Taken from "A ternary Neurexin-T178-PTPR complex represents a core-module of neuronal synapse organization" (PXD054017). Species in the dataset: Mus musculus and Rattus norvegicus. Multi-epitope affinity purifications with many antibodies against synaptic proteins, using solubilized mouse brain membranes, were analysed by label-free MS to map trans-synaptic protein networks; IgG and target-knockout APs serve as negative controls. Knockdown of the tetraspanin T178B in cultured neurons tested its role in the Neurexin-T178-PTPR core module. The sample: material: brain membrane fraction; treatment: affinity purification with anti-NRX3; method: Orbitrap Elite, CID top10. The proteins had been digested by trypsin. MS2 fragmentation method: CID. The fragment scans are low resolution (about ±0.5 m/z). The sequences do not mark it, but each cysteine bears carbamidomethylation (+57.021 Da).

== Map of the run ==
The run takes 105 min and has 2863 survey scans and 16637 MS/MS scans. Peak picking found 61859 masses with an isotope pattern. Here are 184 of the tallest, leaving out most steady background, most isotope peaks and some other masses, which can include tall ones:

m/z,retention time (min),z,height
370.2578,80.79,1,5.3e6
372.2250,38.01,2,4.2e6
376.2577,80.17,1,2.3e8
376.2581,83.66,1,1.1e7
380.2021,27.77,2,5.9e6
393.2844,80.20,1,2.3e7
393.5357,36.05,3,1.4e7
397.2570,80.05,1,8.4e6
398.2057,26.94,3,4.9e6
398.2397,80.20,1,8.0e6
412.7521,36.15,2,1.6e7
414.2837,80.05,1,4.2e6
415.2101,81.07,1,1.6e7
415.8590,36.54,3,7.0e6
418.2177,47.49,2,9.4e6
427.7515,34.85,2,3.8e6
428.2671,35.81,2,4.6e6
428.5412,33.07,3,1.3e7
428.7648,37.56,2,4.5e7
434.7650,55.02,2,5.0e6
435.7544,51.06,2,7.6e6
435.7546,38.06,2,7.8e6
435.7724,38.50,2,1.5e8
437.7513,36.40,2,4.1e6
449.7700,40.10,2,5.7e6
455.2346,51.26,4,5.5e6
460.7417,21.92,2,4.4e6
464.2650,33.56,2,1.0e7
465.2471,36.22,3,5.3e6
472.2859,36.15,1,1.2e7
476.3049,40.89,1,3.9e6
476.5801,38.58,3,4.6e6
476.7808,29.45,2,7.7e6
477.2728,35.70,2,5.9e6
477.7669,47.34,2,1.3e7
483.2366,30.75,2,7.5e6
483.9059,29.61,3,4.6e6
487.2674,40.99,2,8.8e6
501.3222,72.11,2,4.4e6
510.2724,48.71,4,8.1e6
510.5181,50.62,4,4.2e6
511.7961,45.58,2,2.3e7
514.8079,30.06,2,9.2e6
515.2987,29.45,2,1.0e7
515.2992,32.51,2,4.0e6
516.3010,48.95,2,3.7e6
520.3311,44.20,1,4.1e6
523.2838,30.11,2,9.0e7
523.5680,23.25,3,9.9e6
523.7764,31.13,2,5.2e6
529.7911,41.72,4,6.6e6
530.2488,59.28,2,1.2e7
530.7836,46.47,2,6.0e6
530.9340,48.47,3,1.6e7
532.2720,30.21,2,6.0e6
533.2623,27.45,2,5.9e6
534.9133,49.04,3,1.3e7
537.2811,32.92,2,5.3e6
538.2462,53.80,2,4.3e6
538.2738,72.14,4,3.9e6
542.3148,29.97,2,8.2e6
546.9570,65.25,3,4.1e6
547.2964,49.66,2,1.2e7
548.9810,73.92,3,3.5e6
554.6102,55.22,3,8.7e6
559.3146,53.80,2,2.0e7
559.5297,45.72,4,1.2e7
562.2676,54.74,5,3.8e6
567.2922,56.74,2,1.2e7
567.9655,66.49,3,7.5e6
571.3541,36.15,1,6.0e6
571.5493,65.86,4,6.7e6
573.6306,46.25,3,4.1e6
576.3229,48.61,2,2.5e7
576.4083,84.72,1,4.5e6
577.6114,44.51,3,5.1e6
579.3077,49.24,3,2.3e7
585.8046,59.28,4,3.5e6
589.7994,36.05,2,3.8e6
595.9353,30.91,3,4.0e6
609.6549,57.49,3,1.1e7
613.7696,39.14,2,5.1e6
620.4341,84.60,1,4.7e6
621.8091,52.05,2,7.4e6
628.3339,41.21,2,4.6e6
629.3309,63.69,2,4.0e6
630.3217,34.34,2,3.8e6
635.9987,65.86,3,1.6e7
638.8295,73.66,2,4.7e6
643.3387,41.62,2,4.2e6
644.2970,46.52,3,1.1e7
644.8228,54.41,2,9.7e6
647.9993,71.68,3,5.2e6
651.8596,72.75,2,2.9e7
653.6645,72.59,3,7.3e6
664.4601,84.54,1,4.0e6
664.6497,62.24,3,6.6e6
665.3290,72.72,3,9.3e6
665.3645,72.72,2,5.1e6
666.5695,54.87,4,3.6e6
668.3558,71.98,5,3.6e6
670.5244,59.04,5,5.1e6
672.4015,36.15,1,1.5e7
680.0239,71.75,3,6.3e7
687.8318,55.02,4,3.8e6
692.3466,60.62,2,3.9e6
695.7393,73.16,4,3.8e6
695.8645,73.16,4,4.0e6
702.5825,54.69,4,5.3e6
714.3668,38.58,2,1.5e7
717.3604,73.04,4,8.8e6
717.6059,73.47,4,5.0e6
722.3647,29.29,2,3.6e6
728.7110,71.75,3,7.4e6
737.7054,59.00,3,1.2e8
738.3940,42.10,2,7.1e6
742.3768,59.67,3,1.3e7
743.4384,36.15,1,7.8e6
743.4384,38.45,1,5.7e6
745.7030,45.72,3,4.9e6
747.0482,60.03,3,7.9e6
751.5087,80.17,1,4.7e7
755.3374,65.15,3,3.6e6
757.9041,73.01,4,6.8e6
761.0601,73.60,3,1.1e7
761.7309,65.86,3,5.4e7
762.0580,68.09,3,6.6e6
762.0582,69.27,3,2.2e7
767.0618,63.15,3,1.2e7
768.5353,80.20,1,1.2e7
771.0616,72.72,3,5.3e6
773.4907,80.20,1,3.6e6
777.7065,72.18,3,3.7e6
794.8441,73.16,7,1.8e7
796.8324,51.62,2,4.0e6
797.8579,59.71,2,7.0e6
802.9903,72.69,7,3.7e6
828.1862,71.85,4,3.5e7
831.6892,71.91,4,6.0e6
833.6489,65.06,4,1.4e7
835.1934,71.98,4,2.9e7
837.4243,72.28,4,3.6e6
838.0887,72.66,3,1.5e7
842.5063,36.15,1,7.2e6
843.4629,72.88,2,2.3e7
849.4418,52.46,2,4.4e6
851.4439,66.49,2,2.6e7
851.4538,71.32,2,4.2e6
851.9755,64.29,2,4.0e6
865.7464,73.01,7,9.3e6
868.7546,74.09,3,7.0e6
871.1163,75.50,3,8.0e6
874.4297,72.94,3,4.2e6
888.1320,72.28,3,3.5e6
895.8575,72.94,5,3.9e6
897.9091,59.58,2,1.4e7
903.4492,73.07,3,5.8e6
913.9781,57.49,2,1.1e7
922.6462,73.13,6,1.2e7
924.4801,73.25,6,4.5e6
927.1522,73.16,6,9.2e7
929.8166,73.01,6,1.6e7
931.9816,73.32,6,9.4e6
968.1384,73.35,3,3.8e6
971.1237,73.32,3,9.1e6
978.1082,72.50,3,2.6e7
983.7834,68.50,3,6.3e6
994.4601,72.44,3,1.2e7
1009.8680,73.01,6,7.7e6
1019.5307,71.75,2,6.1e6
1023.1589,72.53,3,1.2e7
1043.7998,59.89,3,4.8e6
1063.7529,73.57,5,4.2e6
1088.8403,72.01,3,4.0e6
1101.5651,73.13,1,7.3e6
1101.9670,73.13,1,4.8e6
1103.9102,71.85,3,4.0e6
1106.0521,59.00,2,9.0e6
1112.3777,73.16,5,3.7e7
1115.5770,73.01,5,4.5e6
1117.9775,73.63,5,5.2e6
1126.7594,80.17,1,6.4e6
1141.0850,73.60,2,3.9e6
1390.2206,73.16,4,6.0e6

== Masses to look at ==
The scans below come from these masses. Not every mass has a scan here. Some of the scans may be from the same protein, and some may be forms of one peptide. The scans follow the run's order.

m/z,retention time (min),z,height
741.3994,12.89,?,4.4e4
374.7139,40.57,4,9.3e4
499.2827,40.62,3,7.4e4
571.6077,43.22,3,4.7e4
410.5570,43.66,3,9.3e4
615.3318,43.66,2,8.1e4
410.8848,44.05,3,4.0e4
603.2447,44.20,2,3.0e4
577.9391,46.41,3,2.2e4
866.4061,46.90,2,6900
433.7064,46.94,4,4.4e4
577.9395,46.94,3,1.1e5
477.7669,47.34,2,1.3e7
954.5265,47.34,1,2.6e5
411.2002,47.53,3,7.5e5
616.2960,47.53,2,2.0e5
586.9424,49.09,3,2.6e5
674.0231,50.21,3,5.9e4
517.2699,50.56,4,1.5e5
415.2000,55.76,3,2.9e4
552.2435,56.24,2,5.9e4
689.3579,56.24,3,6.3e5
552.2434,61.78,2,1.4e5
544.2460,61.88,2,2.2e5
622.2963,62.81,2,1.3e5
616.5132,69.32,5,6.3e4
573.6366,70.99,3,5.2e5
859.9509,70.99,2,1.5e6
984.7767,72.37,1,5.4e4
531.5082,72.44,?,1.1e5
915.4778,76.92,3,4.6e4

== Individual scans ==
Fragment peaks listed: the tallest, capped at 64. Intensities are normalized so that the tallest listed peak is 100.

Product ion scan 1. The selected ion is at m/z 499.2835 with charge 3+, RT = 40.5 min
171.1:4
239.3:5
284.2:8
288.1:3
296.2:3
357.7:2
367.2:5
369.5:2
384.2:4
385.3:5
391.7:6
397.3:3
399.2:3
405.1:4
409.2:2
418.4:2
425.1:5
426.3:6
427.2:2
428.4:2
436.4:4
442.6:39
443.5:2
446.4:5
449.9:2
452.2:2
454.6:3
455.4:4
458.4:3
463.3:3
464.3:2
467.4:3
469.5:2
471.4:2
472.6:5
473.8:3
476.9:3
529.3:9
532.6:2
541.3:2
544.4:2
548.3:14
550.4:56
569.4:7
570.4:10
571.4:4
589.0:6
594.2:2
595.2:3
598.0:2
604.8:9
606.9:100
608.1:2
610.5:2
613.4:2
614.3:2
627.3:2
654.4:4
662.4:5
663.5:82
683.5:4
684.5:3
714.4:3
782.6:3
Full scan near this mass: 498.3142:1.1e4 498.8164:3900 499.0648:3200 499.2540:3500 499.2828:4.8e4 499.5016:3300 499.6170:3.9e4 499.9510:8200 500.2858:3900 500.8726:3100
Fragment ions:
mz,ion
171.1,b_2
284.2,b_3
397.3,b_4
442.6,y_11^3
529.3,y_4
544.4,b_5
550.4,y_9^2
606.9,y_10^2
663.5,y_11^2
714.4,y_6
Ranking: {"GLILFTHGKPQER": "99%"}
Protein: Neurexin-3 (Nrxn3, Q6P9K9)

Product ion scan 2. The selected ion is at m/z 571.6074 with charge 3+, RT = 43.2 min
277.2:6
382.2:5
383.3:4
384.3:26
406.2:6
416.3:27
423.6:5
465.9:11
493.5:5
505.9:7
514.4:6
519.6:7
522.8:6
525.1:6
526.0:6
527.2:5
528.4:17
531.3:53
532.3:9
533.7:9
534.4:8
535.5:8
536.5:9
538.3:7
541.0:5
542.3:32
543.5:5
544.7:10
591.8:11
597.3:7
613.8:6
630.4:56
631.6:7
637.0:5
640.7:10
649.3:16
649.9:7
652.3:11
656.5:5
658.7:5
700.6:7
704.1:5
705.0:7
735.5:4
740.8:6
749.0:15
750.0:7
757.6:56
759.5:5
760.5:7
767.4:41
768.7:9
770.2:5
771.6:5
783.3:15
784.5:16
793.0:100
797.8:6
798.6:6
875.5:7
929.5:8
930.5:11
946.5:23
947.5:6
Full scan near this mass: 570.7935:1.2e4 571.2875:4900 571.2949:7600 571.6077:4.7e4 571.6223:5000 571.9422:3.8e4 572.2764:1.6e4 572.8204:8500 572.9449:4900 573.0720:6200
Fragment ions:
mz,ion
384.3,y_6^2
416.3,y_3
465.9,y_7^2
531.3,y_4
532.3,y_4+i
533.7,b_9-17^2 or b_9-18^2
542.3,b_9^2
591.8,b_10^2
597.3,b_6
630.4,y_5
631.6,y_5+i
649.3,b_11^2
757.6,y_12^2
767.4,y_6
783.3,b_7
793.0,y_13^2
929.5,b_8-17
930.5,y_7
946.5,b_8
947.5,b_8+i
Ranking: {"KANDGE[-18.0106]WYHVDIQR": "50%", "KAND[-18.0106]GEWYHVDIQR": "40%"}
Positional isomers that this scan does not fully resolve.
Protein: Neurexin-3 (Nrxn3, Q6P9K9)

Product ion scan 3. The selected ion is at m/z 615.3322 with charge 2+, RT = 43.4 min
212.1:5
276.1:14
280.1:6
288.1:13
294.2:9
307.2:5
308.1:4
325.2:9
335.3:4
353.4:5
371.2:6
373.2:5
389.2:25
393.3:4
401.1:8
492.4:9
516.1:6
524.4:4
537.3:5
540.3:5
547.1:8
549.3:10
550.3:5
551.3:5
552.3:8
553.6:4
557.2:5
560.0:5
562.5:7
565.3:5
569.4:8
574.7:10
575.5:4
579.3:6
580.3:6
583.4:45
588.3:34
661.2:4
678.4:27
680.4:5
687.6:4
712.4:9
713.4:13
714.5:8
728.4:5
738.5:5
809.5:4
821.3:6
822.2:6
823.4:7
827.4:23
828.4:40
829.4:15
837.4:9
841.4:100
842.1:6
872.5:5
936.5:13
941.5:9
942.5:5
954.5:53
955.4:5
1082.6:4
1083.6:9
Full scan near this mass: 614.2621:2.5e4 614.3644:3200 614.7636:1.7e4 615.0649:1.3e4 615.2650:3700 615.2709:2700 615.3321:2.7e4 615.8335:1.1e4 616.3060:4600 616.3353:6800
Fragment ions:
mz,ion
276.1,b_2
294.2,y_2
371.2,b_3-18
389.2,b_3
393.3,y_3
492.4,y_4
552.3,b_4
678.4,y_6
738.5,b_6
823.4,y_7-18
837.4,b_7
841.4,y_7
936.5,b_8
954.5,y_8
955.4,y_8+i
1082.6,y_9
1083.6,b_9
Ranking: {"M[+15.9949]KIYGEVVFK": "99%"}
Protein: Neurexin-3 (Nrxn3, Q6P9K9)

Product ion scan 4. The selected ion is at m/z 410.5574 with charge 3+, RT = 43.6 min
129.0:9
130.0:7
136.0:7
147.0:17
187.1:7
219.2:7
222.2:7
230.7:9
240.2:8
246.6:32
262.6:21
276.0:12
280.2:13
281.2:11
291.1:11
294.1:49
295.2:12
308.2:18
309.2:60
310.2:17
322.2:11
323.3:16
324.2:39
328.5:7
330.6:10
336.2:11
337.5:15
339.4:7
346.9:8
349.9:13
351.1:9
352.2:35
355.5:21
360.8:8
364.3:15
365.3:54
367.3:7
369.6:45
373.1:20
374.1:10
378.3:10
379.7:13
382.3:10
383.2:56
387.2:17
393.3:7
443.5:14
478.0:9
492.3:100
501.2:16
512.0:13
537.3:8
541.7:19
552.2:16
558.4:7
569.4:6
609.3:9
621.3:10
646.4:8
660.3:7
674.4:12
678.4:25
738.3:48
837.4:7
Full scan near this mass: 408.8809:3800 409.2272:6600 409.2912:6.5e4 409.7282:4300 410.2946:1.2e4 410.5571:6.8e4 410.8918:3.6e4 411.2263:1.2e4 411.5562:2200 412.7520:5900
Same neutral mass as scan 3, in a different charge state and at about the same time. The peaks in common include scan 3's b_2, b_4, b_6, b_7, y_2, y_3, y_4 and y_6.
Fragment ions:
mz,ion
136.0,imm Y
147.0,y_1
246.6,y_4^2
276.0,b_2
294.1,y_2
360.8,b_6-18^2
369.6,b_6^2
393.3,y_3
478.0,y_8^2
492.3,y_4
541.7,y_9^2
552.2,b_4
609.3,b_5
621.3,y_5
660.3,y_6-18
678.4,y_6
738.3,b_6
837.4,b_7
Ranking: {"M[+15.9949]KIYGEVVFK": "99%"}
Protein: Neurexin-3 (Nrxn3, Q6P9K9)

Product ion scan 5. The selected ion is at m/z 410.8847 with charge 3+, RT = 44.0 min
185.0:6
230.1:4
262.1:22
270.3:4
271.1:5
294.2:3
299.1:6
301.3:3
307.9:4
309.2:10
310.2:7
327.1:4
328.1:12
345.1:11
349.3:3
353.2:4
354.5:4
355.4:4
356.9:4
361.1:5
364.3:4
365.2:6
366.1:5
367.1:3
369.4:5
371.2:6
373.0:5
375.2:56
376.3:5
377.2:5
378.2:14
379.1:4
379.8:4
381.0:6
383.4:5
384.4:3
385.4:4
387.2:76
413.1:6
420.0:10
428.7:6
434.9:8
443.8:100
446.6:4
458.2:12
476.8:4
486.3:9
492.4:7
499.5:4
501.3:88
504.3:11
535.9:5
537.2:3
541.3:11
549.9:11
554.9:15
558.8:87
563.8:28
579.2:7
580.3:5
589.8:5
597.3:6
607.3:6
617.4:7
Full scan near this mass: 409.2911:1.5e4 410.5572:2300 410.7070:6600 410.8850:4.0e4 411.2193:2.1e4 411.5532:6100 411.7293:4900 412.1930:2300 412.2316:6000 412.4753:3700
Fragment ions:
mz,ion
230.1,b_2
262.1,y_2
309.2,y_5^2
327.1,b_3-18
328.1,b_3-17
345.1,b_3
375.2,y_3
376.3,y_3+i
387.2,y_6^2
434.9,y_7-18^2
443.8,y_7^2
458.2,b_4
486.3,y_4-18
501.3,y_8^2
504.3,y_4
549.9,y_9-18^2
558.8,y_9^2
617.4,y_5
Ranking: {"NN[+0.9840]DIRLELSR": "95%"}
Protein: Neurexin-3 (Nrxn3, Q6P9K9)

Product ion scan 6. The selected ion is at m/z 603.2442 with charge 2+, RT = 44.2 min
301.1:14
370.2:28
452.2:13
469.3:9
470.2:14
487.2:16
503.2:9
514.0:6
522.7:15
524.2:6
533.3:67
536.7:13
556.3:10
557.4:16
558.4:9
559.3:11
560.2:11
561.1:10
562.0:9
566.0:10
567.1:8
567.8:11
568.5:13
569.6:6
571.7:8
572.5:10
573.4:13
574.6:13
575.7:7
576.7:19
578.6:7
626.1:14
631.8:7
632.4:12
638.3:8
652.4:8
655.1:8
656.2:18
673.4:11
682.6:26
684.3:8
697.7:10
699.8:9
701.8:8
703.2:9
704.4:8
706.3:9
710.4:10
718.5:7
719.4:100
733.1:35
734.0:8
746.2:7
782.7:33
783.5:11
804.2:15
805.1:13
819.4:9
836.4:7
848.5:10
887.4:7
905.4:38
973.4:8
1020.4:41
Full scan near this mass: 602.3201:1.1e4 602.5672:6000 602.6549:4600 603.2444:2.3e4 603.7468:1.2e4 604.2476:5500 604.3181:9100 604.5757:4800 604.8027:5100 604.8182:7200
Fragment ions:
mz,ion
301.1,b_3
370.2,y_3
470.2,b_5-17
487.2,b_5
533.3,y_4
567.8,y_9^2
673.4,b_6
719.4,y_5
819.4,b_7-17
836.4,b_7
848.5,y_6
887.4,y_7-18
905.4,y_7
973.4,b_8
1020.4,y_8
Ranking: {"ANDGEWYHVD": "99%"}
Protein: Neurexin-3 (Nrxn3, Q6P9K9)

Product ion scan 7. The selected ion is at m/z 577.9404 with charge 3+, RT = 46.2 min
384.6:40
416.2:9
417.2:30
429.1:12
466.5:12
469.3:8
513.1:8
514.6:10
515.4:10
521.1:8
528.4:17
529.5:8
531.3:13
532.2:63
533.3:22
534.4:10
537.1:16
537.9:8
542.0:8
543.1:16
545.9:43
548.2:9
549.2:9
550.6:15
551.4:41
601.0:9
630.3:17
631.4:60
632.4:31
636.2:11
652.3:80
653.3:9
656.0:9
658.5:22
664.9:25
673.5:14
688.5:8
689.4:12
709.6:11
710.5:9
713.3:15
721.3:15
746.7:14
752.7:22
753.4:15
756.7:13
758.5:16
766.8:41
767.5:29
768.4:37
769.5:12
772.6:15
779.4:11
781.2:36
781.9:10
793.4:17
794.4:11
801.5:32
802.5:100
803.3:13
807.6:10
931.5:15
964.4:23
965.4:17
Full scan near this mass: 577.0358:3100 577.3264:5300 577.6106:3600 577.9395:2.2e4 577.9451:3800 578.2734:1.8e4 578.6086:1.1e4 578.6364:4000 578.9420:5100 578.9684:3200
Fragment ions:
mz,ion
417.2,y_3
429.1,b_4
466.5,y_7^2
469.3,b_5-17
532.2,y_4
533.3,y_4+i
551.4,b_9^2
601.0,b_10^2
631.4,y_5
632.4,y_5+i
652.3,y_10^2
658.5,b_11^2
766.8,y_12^2
768.4,y_6
769.5,y_6+i
779.4,b_13^2
802.5,y_13^2
931.5,y_7
964.4,b_8
965.4,b_8+i
Ranking: {"KANDGEWYHVDIQ[+0.9840]R": "95%"}
Protein: Neurexin-3 (Nrxn3, Q6P9K9)

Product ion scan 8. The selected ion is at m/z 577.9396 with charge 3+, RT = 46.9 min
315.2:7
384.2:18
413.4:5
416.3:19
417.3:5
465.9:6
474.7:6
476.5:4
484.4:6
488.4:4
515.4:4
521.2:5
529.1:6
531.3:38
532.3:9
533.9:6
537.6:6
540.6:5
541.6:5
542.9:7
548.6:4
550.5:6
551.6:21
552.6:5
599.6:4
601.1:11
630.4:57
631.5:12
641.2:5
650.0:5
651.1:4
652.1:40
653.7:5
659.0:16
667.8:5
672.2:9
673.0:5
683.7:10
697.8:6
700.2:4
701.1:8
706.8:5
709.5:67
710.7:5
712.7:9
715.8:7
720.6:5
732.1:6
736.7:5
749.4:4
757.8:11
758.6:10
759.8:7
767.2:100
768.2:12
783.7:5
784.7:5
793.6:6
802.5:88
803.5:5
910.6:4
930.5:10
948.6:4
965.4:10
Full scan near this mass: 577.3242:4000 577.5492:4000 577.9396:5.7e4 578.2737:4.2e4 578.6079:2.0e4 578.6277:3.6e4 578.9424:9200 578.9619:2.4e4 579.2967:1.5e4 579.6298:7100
Same precursor as scan 7. A modification may sit on another residue here, which would move the fragments between the two sites. Recurring here: scan 7's b_9^2, b_10^2, b_11^2, y_10^2, y_12^2 and y_13^2.
Fragment ions:
mz,ion
315.2,b_3
384.2,y_6^2
416.3,y_3
417.3,y_3+i
465.9,y_7^2
531.3,y_4
532.3,y_4+i
551.6,b_9^2
601.1,b_10^2
630.4,y_5
631.5,y_5+i
652.1,y_10^2
659.0,b_11^2
709.5,y_11^2
749.4,y_6-18
767.2,y_12^2
802.5,y_13^2
930.5,y_7
965.4,b_8
Ranking: {"KAN[+0.9840]DGEWYHVDIQR": "95%"}
Protein: Neurexin-3 (Nrxn3, Q6P9K9)

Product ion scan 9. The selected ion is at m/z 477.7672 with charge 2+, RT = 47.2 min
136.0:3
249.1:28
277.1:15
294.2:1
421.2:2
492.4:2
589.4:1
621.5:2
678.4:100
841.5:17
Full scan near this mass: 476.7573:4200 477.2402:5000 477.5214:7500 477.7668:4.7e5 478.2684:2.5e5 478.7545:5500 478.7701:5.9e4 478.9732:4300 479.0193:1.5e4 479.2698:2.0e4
Relative to scan 3, this peptide measures about 275.13 Da lighter. Recurring here: scan 3's y_2, y_4, y_6 and y_7. Moved by the same mass: that scan's b_4 to 277.1 (b_2 here).
Fragment ions:
mz,ion
136.0,imm Y
249.1,a_2
277.1,b_2
294.2,y_2
421.2,y_7^2
492.4,y_4
621.5,y_5
678.4,y_6
841.5,y_7
Ranking: {"IYGEVVFK": "99%"}
Protein: Neurexin-3 (Nrxn3, Q6P9K9)

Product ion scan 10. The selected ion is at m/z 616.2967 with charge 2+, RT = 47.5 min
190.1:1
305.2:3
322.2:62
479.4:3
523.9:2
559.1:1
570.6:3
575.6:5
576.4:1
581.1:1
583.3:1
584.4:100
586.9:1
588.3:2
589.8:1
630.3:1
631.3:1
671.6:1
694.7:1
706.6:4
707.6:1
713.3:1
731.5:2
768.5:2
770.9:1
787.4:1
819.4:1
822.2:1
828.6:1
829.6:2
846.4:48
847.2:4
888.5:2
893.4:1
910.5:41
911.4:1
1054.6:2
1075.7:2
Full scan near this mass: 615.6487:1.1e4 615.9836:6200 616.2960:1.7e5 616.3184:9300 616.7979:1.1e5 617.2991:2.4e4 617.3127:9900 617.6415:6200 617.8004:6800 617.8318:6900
Fragment ions:
mz,ion
305.2,y_2-17
322.2,y_2
584.4,y_4
910.5,b_8
Ranking: {"RM[+15.9949]GSISFDFR": "90%"}
Protein: Neurexin-3 (Nrxn3, Q6P9K9)

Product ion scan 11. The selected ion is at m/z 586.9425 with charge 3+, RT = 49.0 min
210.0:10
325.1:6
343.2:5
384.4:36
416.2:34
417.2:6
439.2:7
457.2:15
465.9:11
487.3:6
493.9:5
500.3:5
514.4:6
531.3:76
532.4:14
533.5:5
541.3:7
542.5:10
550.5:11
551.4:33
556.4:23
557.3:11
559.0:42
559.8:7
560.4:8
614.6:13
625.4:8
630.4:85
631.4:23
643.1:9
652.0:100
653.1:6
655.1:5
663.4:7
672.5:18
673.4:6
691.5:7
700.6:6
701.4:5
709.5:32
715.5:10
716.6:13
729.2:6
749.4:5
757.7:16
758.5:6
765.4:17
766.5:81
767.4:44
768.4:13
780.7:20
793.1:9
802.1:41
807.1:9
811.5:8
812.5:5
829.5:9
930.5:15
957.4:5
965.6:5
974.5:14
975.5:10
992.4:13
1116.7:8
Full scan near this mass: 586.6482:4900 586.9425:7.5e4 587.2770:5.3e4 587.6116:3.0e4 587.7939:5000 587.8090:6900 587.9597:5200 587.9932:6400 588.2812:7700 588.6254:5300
Against scan 7, the neutral mass is about 27.01 Da heavier. The peaks in common include that scan's y_10^2, y_12^2 and y_13^2.
Fragment ions:
mz,ion
325.1,b_3-17
384.4,y_6^2
416.2,y_3
417.2,y_3+i
439.2,b_4-18
457.2,b_4
465.9,y_7^2
531.3,y_4
532.4,y_4+i
556.4,b_9-18^2
559.0,y_8^2
625.4,b_6-18
630.4,y_5
631.4,y_5+i
652.0,y_10^2
663.4,b_11-18^2
672.5,b_11^2
709.5,y_11^2
749.4,y_6-18
766.5,y_12^2
767.4,y_6
768.4,y_6+i
793.1,b_13^2 or y_13-18^2
802.1,y_13^2
829.5,b_7
930.5,y_7
974.5,b_8-18
975.5,b_8-18+i
992.4,b_8
1116.7,y_8
Ranking: {"[+27.9949]-KANDGEWYHVDIQR": "80%", "K[+27.9949]ANDGEWYHVDIQR": "10%"}
Positional isomers that this scan does not fully resolve.
Protein: Neurexin-3 (Nrxn3, Q6P9K9)

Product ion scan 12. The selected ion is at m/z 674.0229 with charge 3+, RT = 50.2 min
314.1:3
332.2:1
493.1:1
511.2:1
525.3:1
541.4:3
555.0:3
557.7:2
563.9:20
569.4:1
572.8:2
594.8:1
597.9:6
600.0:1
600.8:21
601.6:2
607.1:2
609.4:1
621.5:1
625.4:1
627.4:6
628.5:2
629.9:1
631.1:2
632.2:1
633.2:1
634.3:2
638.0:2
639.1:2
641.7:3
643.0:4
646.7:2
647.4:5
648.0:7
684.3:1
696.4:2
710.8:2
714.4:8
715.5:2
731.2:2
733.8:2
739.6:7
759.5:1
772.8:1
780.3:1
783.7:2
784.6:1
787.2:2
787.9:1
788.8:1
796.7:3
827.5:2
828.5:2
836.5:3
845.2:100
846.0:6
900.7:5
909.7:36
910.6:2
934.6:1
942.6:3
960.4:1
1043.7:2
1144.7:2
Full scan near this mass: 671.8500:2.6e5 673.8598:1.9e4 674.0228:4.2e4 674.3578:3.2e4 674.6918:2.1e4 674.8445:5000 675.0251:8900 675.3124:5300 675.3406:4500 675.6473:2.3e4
Fragment ions: no ion series assigned
Ranking: not identified

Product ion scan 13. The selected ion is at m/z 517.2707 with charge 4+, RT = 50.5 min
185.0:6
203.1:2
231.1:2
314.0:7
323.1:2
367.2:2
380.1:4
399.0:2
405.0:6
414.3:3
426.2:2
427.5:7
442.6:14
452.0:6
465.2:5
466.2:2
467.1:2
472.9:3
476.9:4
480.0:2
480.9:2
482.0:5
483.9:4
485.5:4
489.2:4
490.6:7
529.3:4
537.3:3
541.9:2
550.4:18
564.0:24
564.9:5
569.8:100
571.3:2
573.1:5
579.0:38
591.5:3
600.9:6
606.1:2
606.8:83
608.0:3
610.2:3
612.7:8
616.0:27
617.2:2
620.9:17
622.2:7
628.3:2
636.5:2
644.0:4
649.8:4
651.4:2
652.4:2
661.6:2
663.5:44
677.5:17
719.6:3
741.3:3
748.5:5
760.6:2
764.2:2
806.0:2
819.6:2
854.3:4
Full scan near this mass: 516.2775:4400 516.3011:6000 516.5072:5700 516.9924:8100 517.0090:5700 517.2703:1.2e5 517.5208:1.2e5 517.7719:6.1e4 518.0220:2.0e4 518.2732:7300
Fragment ions:
mz,ion
231.1,b_2
442.6,y_11^3
529.3,y_4
550.4,y_9^2
569.8,y_15^3
606.8,y_10^2
610.2,b_6-18
628.3,b_6
663.5,y_11^2
741.3,b_7
748.5,y_13^2
Ranking: {"[+27.9949]-TTEPNGLILFTHGKPQER": "40%", "T[+27.9949]TEPNGLILFTHGKPQER": "10%", "TT[+27.9949]EPNGLILFTHGKPQER": "10%"}
Positional isomers that this scan does not fully resolve.
Protein: Neurexin-3 (Nrxn3, Q6P9K9), if the peptide is right

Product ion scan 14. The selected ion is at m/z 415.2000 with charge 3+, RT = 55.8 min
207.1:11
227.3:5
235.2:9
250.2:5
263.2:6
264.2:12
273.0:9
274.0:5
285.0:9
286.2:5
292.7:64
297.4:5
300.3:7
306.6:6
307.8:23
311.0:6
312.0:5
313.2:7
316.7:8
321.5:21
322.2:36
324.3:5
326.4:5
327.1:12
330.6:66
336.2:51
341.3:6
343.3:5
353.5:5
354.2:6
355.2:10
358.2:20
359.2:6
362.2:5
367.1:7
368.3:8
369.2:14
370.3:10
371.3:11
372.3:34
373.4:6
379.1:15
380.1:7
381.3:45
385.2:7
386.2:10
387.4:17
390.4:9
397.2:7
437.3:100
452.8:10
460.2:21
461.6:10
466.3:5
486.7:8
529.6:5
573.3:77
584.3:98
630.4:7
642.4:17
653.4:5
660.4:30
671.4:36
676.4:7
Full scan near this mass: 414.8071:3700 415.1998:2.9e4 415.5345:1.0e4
Fragment ions:
mz,ion
292.7,y_4^2
322.2,y_2
330.6,b_6^2
336.2,y_5^2
355.2,b_3-18
437.3,y_3
452.8,b_8-18^2
460.2,b_4
461.6,b_8^2
573.3,b_5
584.3,y_4
642.4,b_6-18
660.4,b_6
671.4,y_5
Ranking: {"[+27.9949]-RMGSISFDFR": "45%", "RMGS[+27.9949]ISFDFR": "35%"}
Positional isomers that this scan does not fully resolve.
Protein: Neurexin-3 (Nrxn3, Q6P9K9), if the peptide is right

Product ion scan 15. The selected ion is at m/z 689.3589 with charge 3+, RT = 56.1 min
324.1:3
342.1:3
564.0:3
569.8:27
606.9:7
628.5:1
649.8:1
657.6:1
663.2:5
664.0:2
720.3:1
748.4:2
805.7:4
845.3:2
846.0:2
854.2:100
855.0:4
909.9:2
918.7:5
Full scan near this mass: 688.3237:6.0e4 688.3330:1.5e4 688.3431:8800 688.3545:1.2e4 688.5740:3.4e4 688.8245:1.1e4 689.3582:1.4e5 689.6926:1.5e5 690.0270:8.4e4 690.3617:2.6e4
Fragment ions:
mz,ion
569.8,y_15^3
748.4,y_13^2
805.7,y_14^2
845.3,y_15-18^2
854.2,y_15^2
918.7,y_16^2
Ranking: {"[+27.9949]-TTEPNGLILFTHGKPQER": "30%"}
Protein: Neurexin-3 (Nrxn3, Q6P9K9), if the peptide is right

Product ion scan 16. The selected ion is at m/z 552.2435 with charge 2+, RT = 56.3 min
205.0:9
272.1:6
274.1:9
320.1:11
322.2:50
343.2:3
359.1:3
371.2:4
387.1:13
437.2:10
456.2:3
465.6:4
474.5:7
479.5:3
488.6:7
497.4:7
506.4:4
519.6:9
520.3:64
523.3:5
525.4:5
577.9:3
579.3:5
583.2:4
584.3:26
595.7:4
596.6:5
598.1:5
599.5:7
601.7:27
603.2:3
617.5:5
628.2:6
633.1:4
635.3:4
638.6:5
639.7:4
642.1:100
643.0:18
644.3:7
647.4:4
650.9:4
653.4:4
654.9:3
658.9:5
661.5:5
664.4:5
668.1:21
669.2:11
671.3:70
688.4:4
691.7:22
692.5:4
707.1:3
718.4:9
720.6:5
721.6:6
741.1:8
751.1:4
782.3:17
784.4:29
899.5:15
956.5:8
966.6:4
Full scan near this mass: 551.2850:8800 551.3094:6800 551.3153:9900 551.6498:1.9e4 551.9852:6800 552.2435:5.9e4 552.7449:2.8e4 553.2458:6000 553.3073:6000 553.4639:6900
Against scan 10, the neutral mass is about 128.11 Da lighter. Shared peaks include scan 10's y_2 and y_4. Shifted by that mass: scan 10's b_8 to 782.3 (b_7 here).
Fragment ions:
mz,ion
205.0,b_2
320.1,b_3
322.2,y_2
437.2,y_3
520.3,b_5
584.3,y_4
653.4,y_5-18
671.3,y_5
782.3,b_7
784.4,y_6
899.5,y_7
956.5,y_8
Ranking: {"M[+15.9949]GS[+27.9949]ISFDFR": "90%"}
Protein: Neurexin-3 (Nrxn3, Q6P9K9)

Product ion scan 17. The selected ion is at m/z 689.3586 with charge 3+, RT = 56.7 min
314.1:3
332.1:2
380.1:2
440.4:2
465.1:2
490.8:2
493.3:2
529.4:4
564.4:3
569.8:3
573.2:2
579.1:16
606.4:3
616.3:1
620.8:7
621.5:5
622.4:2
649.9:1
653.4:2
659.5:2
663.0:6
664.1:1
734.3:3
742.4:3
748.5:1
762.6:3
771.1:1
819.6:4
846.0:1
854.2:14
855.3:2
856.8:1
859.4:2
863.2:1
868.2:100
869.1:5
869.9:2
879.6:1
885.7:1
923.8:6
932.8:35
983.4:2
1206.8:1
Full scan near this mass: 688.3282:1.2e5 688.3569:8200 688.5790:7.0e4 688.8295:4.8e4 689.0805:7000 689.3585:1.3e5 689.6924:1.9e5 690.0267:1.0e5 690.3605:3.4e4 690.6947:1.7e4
Fragment ions:
mz,ion
314.1,b_3-18
440.4,y_7^2
490.8,y_8^2
529.4,y_4
564.4,y_9^2
579.1,y_15^3
620.8,y_10^2
663.0,b_12^2
734.3,y_12^2
742.4,y_6
762.6,y_13^2
819.6,y_14^2
868.2,y_15^2
932.8,y_16^2
Ranking: {"TTEPNGLILFTHGK[+27.9949]PQER": "80%"}
Protein: Neurexin-3 (Nrxn3, Q6P9K9), if the peptide is right

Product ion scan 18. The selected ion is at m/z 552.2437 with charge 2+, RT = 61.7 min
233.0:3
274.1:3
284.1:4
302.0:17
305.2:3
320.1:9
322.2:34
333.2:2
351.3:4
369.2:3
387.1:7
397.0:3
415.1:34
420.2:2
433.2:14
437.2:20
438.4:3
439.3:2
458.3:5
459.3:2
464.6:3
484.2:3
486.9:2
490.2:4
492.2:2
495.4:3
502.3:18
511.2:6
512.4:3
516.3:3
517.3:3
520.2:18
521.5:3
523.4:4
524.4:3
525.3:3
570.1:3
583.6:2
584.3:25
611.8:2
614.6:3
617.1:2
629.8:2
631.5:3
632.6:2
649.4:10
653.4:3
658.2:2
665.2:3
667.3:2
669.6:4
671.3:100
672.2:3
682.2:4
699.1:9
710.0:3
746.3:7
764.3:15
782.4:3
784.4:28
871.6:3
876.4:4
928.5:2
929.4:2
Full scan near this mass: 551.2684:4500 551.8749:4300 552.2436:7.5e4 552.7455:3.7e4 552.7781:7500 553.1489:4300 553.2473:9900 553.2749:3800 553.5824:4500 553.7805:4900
The same precursor as scan 16, but 5 min later. A modification may sit on another residue here, which would move the fragments between the two sites. Shared peaks include scan 16's b_3, b_5, b_7, y_2, y_3, y_4, y_5 and y_6.
Fragment ions:
mz,ion
233.0,b_2
302.0,b_3-18
305.2,y_2-17
320.1,b_3
322.2,y_2
415.1,b_4-18
420.2,y_3-17
433.2,b_4
437.2,y_3
492.2,a_5
502.3,b_5-18
520.2,b_5
584.3,y_4
649.4,b_6-18
667.3,b_6
671.3,y_5
672.2,y_5+i
764.3,b_7-18
782.4,b_7
784.4,y_6
928.5,y_8
Ranking: {"[+27.9949]-M[+15.9949]GSISFDFR": "90%"}
Protein: Neurexin-3 (Nrxn3, Q6P9K9)

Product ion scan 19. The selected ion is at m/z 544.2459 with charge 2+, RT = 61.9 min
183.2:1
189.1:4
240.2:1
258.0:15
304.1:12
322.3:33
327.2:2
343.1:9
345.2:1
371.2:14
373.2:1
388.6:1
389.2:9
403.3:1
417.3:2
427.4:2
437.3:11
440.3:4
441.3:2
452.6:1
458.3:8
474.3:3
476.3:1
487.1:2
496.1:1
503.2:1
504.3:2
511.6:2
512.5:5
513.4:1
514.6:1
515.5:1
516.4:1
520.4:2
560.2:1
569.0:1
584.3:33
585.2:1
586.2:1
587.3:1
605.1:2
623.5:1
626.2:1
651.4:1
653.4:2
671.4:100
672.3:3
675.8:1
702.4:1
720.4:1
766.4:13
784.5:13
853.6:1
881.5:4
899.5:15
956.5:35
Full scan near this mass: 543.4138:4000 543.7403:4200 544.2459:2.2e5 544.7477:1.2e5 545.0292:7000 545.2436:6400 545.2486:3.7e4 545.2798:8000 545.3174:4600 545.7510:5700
Compared with scan 16, this peptide measures about 16.00 Da lighter. Recurring here: scan 16's y_2, y_3, y_4, y_5, y_6, y_7 and y_8. Moved by the same mass: that scan's b_2 to 189.1, b_3 to 304.1, b_5 to 504.3, b_7 to 766.4.
Fragment ions:
mz,ion
189.1,b_2
304.1,b_3
322.3,y_2
327.2,y_5-18^2
389.2,a_4
437.3,y_3
504.3,b_5
584.3,y_4
585.2,y_4+i
653.4,y_5-18
671.4,y_5
672.3,y_5+i
766.4,b_7
784.5,y_6
881.5,y_7-18
899.5,y_7
956.5,y_8
Ranking: {"MGS[+27.9949]ISFDFR": "90%"}
Protein: Neurexin-3 (Nrxn3, Q6P9K9)

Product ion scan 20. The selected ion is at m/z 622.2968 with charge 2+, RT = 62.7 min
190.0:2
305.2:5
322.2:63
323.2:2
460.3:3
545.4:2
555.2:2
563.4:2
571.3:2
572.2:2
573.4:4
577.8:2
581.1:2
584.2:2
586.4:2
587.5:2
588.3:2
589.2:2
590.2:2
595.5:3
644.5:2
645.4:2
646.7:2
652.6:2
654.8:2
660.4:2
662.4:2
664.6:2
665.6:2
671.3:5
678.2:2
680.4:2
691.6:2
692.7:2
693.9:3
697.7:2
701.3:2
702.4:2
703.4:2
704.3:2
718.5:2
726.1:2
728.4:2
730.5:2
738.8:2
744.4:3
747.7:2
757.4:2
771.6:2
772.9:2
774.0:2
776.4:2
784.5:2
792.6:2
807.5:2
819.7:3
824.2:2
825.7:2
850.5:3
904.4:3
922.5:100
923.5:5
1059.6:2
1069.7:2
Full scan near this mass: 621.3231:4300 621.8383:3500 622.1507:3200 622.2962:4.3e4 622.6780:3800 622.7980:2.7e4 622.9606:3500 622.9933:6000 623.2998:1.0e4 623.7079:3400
Against scan 19, the neutral mass is about 156.10 Da heavier. Shared peaks include that scan's y_2, y_5 and y_6. Shifted by that mass: that scan's b_3 to 460.3 (b_4 here), b_7 to 922.5 (b_8 here).
Fragment ions:
mz,ion
305.2,y_2-17
322.2,y_2
460.3,b_4
573.4,b_5
671.3,y_5
784.5,y_6
807.5,b_7
904.4,b_8-18
922.5,b_8
923.5,b_8+i
Ranking: {"[+27.9949]-RMGSISFDFR": "60%", "RMGS[+27.9949]ISFDFR": "20%"}
Positional isomers that this scan does not fully resolve.
Protein: Neurexin-3 (Nrxn3, Q6P9K9), if the peptide is right

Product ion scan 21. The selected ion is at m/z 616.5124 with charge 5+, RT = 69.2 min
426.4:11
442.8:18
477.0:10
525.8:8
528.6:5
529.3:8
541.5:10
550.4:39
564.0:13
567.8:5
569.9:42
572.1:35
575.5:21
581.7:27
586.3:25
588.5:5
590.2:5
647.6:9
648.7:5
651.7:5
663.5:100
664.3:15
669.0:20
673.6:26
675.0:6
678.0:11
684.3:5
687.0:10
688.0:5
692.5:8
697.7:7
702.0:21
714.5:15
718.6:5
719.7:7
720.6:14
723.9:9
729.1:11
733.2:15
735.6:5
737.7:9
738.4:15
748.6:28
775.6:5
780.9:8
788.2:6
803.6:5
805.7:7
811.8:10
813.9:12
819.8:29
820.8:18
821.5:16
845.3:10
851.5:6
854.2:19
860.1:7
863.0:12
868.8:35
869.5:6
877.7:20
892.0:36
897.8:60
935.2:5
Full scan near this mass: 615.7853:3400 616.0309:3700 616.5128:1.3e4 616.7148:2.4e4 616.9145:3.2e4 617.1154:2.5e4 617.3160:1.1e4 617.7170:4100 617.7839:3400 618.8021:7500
Relative to scan 1, this peptide measures about 1582.70 Da heavier. The peaks in common include that scan's y_4, y_6, y_9^2 and y_11^2.
Fragment ions:
mz,ion
426.4,y_7^2
477.0,y_8^2
529.3,y_4
550.4,y_9^2
569.9,y_15^3
572.1,b_10^2
663.5,y_11^2
687.0,b_12^2
714.5,y_6
738.4,b_7
748.6,y_13^2
805.7,y_14^2
851.5,y_7
854.2,y_15^2
868.8,y_22^3 or b_16-18^2
897.8,y_23^3
Ranking: {"MGSISFDFRTTEPNGLILFTHGKPQER": "99%"}
Protein: Neurexin-3 (Nrxn3, Q6P9K9)

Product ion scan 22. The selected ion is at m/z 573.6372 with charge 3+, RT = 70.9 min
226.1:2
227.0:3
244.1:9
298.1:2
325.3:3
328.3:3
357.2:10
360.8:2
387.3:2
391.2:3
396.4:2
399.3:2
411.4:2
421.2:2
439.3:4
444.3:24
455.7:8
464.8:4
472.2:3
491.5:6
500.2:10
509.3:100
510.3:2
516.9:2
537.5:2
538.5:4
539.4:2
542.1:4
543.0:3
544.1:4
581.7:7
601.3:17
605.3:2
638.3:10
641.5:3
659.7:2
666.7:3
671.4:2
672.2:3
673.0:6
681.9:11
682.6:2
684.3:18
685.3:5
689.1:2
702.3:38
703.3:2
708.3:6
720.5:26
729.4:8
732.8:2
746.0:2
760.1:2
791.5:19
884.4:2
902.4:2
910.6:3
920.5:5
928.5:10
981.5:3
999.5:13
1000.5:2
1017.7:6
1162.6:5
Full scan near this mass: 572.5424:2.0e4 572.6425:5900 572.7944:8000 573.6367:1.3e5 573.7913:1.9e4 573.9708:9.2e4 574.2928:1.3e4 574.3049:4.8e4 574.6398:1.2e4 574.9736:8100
Fragment ions:
mz,ion
226.1,y_2-18
244.1,y_2
325.3,b_3
357.2,y_3
360.8,y_6^2
391.2,b_7-18^2
444.3,y_4
455.7,b_8-18^2
464.8,b_8^2
472.2,b_4
500.2,b_9^2 or y_9-18^2
509.3,y_9^2
581.7,b_10^2
601.3,b_5
638.3,b_11^2
673.0,b_12-18^2
681.9,b_12^2
684.3,b_6-18
702.3,b_6
703.3,b_6+i
720.5,y_6
729.4,b_13-18^2
791.5,y_7
920.5,y_8
928.5,b_8
981.5,b_9-18
999.5,b_9
1000.5,b_9+i
1017.7,y_9
1162.6,b_10
Ranking: {"PINFETPEAYISLPK": "99%"}
Protein: Neurexin-3 (Nrxn3, Q6P9K9)

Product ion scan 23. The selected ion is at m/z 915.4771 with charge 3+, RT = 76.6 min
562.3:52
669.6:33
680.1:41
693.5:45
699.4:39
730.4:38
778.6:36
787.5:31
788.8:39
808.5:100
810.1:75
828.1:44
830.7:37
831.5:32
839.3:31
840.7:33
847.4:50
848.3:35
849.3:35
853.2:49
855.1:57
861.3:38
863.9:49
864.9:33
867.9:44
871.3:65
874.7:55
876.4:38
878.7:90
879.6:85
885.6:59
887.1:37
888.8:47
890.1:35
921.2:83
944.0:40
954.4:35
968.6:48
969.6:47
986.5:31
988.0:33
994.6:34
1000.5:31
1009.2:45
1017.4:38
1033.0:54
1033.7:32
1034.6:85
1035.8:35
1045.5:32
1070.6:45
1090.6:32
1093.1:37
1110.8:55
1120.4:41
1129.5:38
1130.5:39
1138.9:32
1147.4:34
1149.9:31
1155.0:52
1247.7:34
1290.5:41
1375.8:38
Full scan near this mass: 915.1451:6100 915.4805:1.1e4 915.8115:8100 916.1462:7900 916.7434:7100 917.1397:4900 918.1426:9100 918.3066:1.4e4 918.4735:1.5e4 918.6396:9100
Fragment ions:
mz,ion
562.3,y_6
693.5,y_7
808.5,y_8 or b_7
968.6,y_18^2 or b_17^2
1033.0,y_19^2
1034.6,y_10 or b_9
1120.4,b_20^2
Ranking: {"VDFFAVELLDGNLYLLLDMGSGTIK via the M+1 peak": "60%"}
Protein: Neurexin-3 (Nrxn3, Q6P9K9), if the peptide is right

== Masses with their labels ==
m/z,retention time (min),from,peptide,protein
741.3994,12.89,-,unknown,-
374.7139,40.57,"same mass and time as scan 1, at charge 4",GLILFTHGKPQER,Nrxn3
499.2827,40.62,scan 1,GLILFTHGKPQER,Nrxn3
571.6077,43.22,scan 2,KANDGE[-18.0106]WYHVDIQR (site uncertain),Nrxn3
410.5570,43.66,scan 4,M[+15.9949]KIYGEVVFK,Nrxn3
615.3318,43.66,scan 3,M[+15.9949]KIYGEVVFK,Nrxn3
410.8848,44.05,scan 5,NN[+0.9840]DIRLELSR,Nrxn3
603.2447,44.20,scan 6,ANDGEWYHVD,Nrxn3
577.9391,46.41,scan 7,KANDGEWYHVDIQ[+0.9840]R,Nrxn3
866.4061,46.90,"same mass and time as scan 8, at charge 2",KAN[+0.9840]DGEWYHVDIQR,Nrxn3
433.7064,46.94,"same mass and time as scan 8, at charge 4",KAN[+0.9840]DGEWYHVDIQR,Nrxn3
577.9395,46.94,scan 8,KAN[+0.9840]DGEWYHVDIQR,Nrxn3
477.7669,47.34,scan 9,IYGEVVFK,Nrxn3
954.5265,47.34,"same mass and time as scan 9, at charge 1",IYGEVVFK,Nrxn3
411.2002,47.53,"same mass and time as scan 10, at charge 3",RM[+15.9949]GSISFDFR,Nrxn3
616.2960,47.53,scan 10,RM[+15.9949]GSISFDFR,Nrxn3
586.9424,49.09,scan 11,[+27.9949]-KANDGEWYHVDIQR (site uncertain),Nrxn3
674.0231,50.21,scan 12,unknown,-
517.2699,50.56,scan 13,[+27.9949]-TTEPNGLILFTHGKPQER (only a guess),"Nrxn3, if the peptide is right"
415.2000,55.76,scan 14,[+27.9949]-RMGSISFDFR (only a guess),"Nrxn3, if the peptide is right"
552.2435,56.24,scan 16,M[+15.9949]GS[+27.9949]ISFDFR,Nrxn3
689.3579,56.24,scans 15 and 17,TTEPNGLILFTHGK[+27.9949]PQER (uncertain),"Nrxn3, if the peptide is right"
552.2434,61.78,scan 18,[+27.9949]-M[+15.9949]GSISFDFR,Nrxn3
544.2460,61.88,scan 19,MGS[+27.9949]ISFDFR,Nrxn3
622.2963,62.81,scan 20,[+27.9949]-RMGSISFDFR (uncertain),"Nrxn3, if the peptide is right"
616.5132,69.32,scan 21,MGSISFDFRTTEPNGLILFTHGKPQER,Nrxn3
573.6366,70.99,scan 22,PINFETPEAYISLPK,Nrxn3
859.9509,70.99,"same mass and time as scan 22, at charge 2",PINFETPEAYISLPK,Nrxn3
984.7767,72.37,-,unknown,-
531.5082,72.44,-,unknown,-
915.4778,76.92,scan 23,VDFFAVELLDGNLYLLLDMGSGTIK via the M+1 peak (uncertain),"Nrxn3, if the peptide is right"

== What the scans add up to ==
- Scans 1, 2, 3, 4, 5, 6, 7, 8, 9, 10, 11, 16, 18, 19, 21 and 22: 10 peptides of Neurexin-3 (Nrxn3, Q6P9K9). These scans cover residues 412-421, 430-439, 448-462, 467-494 and 536-549 of its 1571 residues. Scans 13, 14, 15, 17, 20 and 23 may belong here too.